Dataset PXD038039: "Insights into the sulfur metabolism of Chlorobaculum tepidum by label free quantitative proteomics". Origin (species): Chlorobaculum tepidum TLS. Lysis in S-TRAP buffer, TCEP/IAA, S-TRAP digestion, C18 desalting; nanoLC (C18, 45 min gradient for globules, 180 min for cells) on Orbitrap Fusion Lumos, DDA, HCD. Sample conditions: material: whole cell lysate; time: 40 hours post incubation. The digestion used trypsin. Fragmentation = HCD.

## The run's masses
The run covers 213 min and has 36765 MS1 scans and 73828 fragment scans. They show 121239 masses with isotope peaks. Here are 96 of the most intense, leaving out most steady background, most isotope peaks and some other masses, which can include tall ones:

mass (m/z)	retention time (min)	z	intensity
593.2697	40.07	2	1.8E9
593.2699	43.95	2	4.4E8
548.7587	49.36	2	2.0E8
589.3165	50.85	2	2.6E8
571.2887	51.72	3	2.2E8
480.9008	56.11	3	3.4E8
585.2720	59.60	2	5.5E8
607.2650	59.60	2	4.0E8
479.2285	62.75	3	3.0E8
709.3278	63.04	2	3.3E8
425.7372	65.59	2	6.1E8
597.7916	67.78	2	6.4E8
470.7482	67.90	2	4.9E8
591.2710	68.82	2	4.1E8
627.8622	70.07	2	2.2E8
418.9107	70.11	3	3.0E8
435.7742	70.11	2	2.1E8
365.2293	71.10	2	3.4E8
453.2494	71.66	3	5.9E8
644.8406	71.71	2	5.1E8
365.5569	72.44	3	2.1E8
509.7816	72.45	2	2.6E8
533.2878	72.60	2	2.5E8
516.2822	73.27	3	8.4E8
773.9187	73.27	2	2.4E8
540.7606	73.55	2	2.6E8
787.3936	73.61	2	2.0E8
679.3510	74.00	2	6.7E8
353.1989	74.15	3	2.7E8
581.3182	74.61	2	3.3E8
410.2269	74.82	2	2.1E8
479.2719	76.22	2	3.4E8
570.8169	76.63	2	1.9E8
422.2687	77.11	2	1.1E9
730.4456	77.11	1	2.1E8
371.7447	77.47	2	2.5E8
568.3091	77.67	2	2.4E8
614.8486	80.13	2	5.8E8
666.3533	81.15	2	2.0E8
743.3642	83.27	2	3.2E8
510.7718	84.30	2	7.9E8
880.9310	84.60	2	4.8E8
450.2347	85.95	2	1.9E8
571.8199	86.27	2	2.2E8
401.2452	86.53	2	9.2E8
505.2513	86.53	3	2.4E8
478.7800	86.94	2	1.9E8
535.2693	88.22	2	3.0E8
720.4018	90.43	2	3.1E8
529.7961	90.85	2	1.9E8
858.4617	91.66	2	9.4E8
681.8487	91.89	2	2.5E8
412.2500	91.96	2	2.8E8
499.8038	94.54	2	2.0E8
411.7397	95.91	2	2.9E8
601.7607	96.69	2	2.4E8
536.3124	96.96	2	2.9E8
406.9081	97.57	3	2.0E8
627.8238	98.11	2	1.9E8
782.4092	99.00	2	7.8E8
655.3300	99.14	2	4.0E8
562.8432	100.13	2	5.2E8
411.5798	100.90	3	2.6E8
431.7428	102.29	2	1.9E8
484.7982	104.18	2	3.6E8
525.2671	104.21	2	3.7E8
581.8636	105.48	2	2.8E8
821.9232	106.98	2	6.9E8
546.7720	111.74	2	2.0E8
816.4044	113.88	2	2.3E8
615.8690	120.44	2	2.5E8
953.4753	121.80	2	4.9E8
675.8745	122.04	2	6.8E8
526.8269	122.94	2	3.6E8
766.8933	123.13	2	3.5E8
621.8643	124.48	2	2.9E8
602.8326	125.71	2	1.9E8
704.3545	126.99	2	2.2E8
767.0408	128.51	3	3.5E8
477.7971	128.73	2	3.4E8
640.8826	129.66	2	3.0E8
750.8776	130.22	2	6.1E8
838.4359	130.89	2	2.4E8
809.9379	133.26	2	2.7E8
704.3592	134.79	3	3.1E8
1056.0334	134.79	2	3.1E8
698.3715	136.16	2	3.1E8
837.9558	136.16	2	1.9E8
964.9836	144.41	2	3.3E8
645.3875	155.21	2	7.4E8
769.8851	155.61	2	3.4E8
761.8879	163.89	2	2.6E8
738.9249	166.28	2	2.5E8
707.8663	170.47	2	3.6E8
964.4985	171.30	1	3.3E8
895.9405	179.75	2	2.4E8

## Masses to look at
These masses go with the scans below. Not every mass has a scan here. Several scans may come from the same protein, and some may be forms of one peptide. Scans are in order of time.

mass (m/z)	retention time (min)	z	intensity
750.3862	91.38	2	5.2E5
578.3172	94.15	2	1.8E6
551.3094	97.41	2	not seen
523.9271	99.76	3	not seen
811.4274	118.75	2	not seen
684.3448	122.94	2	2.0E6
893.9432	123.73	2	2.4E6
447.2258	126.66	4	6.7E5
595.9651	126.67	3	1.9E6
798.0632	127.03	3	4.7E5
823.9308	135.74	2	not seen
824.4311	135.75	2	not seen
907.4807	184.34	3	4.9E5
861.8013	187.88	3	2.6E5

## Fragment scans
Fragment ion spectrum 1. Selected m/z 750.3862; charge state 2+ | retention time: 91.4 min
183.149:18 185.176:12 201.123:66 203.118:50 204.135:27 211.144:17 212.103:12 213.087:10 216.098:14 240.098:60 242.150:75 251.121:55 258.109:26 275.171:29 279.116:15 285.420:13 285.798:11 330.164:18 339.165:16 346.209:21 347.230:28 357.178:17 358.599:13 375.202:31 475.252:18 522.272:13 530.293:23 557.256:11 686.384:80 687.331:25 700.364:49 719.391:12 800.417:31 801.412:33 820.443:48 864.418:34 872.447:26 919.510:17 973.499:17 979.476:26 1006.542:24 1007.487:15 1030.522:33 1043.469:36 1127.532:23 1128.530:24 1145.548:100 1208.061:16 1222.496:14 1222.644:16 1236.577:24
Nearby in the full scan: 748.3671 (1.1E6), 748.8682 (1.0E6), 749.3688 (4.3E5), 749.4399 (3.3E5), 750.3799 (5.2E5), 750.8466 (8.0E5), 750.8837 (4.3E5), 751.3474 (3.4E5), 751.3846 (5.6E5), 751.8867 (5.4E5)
Ion assignments: -
Proposed peptides: no peptide assigned

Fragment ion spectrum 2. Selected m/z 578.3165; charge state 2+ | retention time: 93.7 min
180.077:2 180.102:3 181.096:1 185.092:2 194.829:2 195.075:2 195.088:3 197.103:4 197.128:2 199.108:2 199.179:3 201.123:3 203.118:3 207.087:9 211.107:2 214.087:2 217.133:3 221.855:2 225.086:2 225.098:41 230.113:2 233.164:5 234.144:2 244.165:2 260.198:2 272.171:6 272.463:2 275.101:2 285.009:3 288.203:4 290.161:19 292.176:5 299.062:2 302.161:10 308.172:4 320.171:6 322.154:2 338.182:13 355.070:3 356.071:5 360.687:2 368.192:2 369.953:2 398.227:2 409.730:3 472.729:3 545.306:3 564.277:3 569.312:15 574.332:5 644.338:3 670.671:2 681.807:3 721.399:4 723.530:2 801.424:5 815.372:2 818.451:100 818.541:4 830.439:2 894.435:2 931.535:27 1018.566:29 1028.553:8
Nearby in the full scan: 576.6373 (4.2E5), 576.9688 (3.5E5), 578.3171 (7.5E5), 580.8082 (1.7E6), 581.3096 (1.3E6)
Ion assignments: 288.203 (y2 +IR); 574.332 (y5 +SQA); 721.399 (y6 +F); 818.451 (y7 +P); 409.730 (y7++); 931.535 (y8 +I); 1018.566 (y9 +S); 225.098 (b2 +HS); 338.182 (b3 +I); 801.424 (y7-NH3); 207.087 (b2-H2O); 320.171 (b3-H2O); 197.103 (a2); 569.312 (precursor-H2O++); 201.123 (int. SI); 644.338 (int. PFSQAI)
Proposed peptides:
  HSIPFSQAIR (confident)
Protein: PucC protein (pucC, Q8KCI0)

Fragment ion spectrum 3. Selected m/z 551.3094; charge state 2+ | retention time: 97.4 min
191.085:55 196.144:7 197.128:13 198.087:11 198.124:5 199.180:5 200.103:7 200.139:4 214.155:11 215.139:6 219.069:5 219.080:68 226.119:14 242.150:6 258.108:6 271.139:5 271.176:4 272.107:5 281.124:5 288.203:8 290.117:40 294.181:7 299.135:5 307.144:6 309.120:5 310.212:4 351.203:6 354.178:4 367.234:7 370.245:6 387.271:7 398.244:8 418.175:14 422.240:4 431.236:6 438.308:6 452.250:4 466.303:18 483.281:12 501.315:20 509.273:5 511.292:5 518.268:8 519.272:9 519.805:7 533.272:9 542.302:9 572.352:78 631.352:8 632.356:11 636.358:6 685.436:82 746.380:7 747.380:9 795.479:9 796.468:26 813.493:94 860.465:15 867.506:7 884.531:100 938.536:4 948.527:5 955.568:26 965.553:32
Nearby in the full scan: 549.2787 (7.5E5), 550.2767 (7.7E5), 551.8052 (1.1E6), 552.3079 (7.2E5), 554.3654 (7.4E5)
Ion assignments: 431.236 (y4); 518.268 (y5 +S); 631.352 (y6 +L); 746.380 (y7 +D); 242.150 (b2 +QL); 452.250 (b4-H2O); 214.155 (a2); 519.272 (y5 isotope); 632.356 (y6 isotope); 747.380 (y7 isotope)
Proposed peptides:
  QLLDLSAANR selected as M+1 (likely)
Protein: Purine nucleoside phosphorylase (CT0026, Q8KGE2), if the peptide is right

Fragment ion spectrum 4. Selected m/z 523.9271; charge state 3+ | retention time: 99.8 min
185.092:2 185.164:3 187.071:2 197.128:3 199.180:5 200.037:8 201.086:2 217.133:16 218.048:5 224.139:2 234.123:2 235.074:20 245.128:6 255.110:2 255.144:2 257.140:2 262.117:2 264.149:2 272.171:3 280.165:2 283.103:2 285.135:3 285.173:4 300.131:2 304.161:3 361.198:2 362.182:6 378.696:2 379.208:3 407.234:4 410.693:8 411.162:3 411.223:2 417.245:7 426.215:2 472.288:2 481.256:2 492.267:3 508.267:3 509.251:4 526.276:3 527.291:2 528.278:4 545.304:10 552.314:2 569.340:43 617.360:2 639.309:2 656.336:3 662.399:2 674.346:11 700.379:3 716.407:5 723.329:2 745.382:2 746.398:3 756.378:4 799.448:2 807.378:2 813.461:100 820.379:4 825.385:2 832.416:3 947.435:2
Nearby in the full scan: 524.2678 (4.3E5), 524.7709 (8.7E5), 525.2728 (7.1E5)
Ion assignments: 304.161 (y2 +ER); 417.245 (y3 +L); 545.304 (y4 +Q); 674.346 (y5 +E); 745.382 (y6 +A); 832.416 (y7 +S); 947.435 (y8 +D); 379.208 (b3 +QLH); 526.276 (b4 +F); 825.385 (b7 +PDS); 527.291 (y4-H2O); 528.278 (y4-NH3); 264.149 (y4-H2O++); 656.336 (y5-H2O); 224.139 (b2-H2O); 361.198 (b3-H2O); 362.182 (b3-NH3); 508.267 (b4-H2O); 509.251 (b4-NH3); 807.378 (b7-H2O)
Proposed peptides:
  QLHFPDSAEQLER (confident)
Protein: ATP-dependent DNA helicase RecG (recG, Q8KC51)
Probably co-isolated: SM[Oxidation]PFPSLPR (2+), giving 235.074 (b2); 272.171 (y2); 472.288 (y4); 569.340 (y5); 716.407 (y6); 813.461 (y7)

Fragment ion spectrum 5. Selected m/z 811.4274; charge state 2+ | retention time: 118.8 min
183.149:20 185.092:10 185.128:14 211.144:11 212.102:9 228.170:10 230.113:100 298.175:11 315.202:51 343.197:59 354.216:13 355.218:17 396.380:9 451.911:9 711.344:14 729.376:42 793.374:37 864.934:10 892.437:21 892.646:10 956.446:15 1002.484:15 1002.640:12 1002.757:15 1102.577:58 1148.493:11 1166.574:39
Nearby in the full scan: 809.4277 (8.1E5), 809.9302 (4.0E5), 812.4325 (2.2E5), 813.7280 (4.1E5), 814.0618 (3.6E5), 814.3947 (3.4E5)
Ion assignments: 793.374 (y7); 956.446 (y8 +Y); 1166.574 (y10 +PI); 230.113 (b3 +TGA); 343.197 (b4 +I); 729.376 (y7-CH4SO); 892.437 (y8-CH4SO); 1102.577 (y10-CH4SO); 212.102 (b3-H2O); 315.202 (a4); 183.149 (int. IP-CO); 185.128 (int. AI); 211.144 (int. IP)
Proposed peptides:
  TGAIIPIYPTTEAM[Oxidation]K (probable)
Protein: ATP-dependent DNA helicase RecG (recG, Q8KC51)

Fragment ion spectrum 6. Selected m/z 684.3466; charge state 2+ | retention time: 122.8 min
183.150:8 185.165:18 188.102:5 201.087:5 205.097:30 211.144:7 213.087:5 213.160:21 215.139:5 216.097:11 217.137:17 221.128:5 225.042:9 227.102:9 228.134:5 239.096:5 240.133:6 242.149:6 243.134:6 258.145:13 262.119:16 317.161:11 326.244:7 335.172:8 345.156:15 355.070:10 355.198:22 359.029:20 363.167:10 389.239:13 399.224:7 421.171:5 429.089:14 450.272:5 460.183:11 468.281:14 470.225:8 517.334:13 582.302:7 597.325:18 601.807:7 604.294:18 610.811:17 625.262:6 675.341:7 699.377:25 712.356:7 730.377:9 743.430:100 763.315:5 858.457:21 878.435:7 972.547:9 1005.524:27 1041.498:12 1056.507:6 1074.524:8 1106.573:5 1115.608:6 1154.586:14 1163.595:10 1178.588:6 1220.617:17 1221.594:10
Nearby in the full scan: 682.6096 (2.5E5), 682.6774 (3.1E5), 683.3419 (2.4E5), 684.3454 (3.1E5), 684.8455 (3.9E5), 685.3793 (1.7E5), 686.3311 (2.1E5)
Ion assignments: 389.239 (y3 +LEK); 517.334 (y4 +K); 743.430 (y6 +PE); 858.457 (y7 +D); 1005.524 (y8 +F); 1106.573 (y9 +T); 1163.595 (y10 +G); 582.302 (y10++); 1220.617 (y11 +G); 610.811 (y11++); 205.097 (b2 +FG); 262.119 (b3 +G); 363.167 (b4 +T); 625.262 (b6 +FD); 258.145 (y2-H2O); 601.807 (y11-H2O++); 345.156 (b4-H2O); 1074.524 (b10-H2O); 335.172 (a4); 675.341 (precursor-H2O++); 213.087 (int. DP); 215.139 (int. LE-CO); 216.097 (int. GGT); 227.102 (int. PE); 243.134 (int. LE); 355.198 (int. PEK); 421.171 (int. GTFD); 468.281 (int. PEKL); 470.225 (int. DPEK); 597.325 (int. PEKLE)
Proposed peptides:
  FGGTFDPEKLEK (confident)
Protein: DUF4177 domain-containing protein (CT0485, Q8KF47)

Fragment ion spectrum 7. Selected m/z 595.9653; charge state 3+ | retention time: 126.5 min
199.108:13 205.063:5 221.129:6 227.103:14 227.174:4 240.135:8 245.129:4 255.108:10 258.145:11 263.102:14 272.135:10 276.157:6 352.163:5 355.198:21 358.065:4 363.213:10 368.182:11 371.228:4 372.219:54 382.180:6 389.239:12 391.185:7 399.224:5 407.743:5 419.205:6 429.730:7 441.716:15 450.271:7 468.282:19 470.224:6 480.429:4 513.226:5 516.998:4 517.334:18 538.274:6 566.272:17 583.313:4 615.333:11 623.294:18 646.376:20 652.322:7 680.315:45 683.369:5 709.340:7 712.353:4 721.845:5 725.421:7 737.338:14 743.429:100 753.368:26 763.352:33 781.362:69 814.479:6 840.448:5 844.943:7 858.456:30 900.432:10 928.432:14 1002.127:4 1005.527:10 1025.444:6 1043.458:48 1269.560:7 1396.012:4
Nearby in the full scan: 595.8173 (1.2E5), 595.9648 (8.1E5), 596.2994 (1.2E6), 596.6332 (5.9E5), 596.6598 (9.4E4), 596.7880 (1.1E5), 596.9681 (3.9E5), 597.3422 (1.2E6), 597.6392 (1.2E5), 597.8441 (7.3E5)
Relative to scan 6, the neutral mass is about 418.20 Da heavier. Recurring here: scan 6's y3, y4, y6, y7 and y8. Shifted by that mass: scan 6's b2 to 623.294 (b5 here), b3 to 680.315 (b6 here), b4 to 781.362 (b7 here), b6 to 1043.458 (b9 here).
Ion assignments: 276.157 (y2 +EK); 389.239 (y3 +L); 517.334 (y4 +K); 646.376 (y5 +E); 743.429 (y6 +P); 372.219 (y6++); 858.456 (y7 +D); 429.730 (y7++); 1005.527 (y8 +F); 272.135 (b2 +DR); 419.205 (b3 +F); 566.272 (b4 +F); 623.294 (b5 +G); 680.315 (b6 +G); 781.362 (b7 +T); 391.185 (b7++); 928.432 (b8 +F); 1043.458 (b9 +D); 1269.560 (b11 +PE); 258.145 (y2-H2O); 371.228 (y3-H2O); 725.421 (y6-H2O); 363.213 (y6-H2O++); 840.448 (y7-H2O); 255.108 (b2-NH3); 763.352 (b7-H2O); 382.180 (b7-H2O++); 1025.444 (b9-H2O); 513.226 (b9-H2O++); 538.274 (a4); 652.322 (a6); 753.368 (a7); 900.432 (a8); 199.108 (int. PE-CO); 227.103 (int. PE); 263.102 (int. FD); 352.163 (int. FFG); 355.198 (int. PEK); 468.282 (int. PEKL); 470.224 (int. DPEK)
Proposed peptides:
  DRFFGGTFDPEKLEK (confident)
Protein: DUF4177 domain-containing protein (CT0485, Q8KF47)

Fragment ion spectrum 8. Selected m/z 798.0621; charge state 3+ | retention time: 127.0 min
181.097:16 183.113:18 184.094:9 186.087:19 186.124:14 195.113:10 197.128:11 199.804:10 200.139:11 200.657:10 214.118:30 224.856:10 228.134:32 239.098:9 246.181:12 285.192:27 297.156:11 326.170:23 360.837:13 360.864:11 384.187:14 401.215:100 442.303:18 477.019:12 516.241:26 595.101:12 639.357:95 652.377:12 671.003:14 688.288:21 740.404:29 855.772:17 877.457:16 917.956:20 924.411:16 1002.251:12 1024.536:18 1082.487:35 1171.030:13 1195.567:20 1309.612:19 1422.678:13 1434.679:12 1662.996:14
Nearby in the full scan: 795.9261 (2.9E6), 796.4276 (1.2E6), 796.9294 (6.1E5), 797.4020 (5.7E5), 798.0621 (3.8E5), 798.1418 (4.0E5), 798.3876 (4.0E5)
Ion assignments: 401.215 (y3 +PER); 516.241 (y4 +D); 688.288 (y6 +GD); 924.411 (y8 +HV); 1082.487 (y10 +GT); 1195.567 (y11 +L); 1309.612 (y12 +N); 917.956 (y17++); 214.118 (b3 +VGG); 384.187 (y3-NH3); 186.124 (a3); 326.170 (int. PLD)
Proposed peptides:
  VGGVSASPLDSLNLGTHVGDDPER (probable)
Protein: Purine nucleoside phosphorylase (CT0026, Q8KGE2)

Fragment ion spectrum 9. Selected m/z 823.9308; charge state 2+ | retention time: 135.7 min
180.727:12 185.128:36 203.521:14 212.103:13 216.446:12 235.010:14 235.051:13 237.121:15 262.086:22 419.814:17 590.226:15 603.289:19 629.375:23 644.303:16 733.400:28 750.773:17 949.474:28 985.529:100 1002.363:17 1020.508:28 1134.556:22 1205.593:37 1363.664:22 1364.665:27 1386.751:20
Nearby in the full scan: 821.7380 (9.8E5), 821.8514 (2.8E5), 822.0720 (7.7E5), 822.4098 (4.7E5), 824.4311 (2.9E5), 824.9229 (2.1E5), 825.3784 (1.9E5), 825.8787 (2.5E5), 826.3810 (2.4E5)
Ion assignments: -
Proposed peptides: unidentified

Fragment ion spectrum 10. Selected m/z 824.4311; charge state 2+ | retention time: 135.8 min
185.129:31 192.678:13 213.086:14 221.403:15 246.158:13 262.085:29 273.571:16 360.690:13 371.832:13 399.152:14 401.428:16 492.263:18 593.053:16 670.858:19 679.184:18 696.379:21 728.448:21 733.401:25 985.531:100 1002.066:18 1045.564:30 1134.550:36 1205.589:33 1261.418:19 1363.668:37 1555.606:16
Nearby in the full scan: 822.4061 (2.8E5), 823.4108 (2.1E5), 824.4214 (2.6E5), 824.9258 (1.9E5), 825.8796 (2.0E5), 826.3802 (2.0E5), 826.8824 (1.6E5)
Ion assignments: 246.158 (y2 +AR); 733.401 (y6); 185.129 (b2 +IA)
Proposed peptides:
  IADLLTDGDIM[Oxidation]RAAR selected as M+1 (unlikely)
Protein: ATP-dependent DNA helicase RecG (recG, Q8KC51), if the peptide is right

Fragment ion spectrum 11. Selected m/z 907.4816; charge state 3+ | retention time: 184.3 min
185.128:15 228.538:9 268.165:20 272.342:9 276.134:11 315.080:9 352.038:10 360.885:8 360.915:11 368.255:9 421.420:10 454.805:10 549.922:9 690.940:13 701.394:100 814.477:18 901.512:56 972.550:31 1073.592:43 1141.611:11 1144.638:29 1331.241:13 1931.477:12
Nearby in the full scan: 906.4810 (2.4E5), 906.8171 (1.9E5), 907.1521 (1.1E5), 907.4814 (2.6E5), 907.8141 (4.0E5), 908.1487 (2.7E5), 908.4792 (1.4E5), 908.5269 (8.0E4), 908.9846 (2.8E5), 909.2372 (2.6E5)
Ion assignments: 701.394 (y7); 814.477 (y8 +I); 901.512 (y9 +S); 972.550 (y10 +A); 1073.592 (y11 +T); 1144.638 (y12 +A); 185.128 (b2 +AI)
Proposed peptides:
  AINSYATEGWVVVSVATASIPSLTGAR (probable)
Protein: DUF4177 domain-containing protein (CT0485, Q8KF47)

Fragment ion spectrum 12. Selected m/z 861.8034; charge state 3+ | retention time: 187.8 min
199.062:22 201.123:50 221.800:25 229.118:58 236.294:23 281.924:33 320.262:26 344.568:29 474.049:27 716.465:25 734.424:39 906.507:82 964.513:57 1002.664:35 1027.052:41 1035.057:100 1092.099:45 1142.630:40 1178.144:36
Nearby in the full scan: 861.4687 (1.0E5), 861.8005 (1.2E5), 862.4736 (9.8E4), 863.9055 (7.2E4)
Ion assignments: -
Proposed peptides: not identified

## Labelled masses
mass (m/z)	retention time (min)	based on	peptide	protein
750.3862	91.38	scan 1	unlabelled	-
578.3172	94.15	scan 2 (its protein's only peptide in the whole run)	HSIPFSQAIR	pucC (rests on one peptide)
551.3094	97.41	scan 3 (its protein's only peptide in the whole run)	QLLDLSAANR selected as M+1 (uncertain)	Purine nucleoside phosphorylase (Q8KGE2), if the peptide is right (rests on one peptide)
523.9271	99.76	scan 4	QLHFPDSAEQLER	recG
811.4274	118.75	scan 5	TGAIIPIYPTTEAM[Oxidation]K	recG
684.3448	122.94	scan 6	FGGTFDPEKLEK	DUF4177 domain-containing protein (Q8KF47)
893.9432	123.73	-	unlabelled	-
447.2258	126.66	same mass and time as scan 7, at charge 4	DRFFGGTFDPEKLEK	DUF4177 domain-containing protein (Q8KF47)
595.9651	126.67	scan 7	DRFFGGTFDPEKLEK	DUF4177 domain-containing protein (Q8KF47)
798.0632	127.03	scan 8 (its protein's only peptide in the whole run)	VGGVSASPLDSLNLGTHVGDDPER	Purine nucleoside phosphorylase (Q8KGE2) (rests on one peptide)
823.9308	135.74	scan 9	unlabelled	-
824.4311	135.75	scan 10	IADLLTDGDIM[Oxidation]RAAR selected as M+1 (only a guess)	recG, if the peptide is right
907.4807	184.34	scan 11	AINSYATEGWVVVSVATASIPSLTGAR	DUF4177 domain-containing protein (Q8KF47)
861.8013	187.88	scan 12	unlabelled	-

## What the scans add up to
- Scans 4 and 5: 2 peptides of ATP-dependent DNA helicase RecG (recG, Q8KC51). These scans cover residues 152-166 and 213-225 of its 704 residues. Scan 10 may belong here too.
- Scans 6, 7 and 11: 3 peptides of DUF4177 domain-containing protein (CT0485, Q8KF47). These scans cover residues 11-52 of its 63 residues.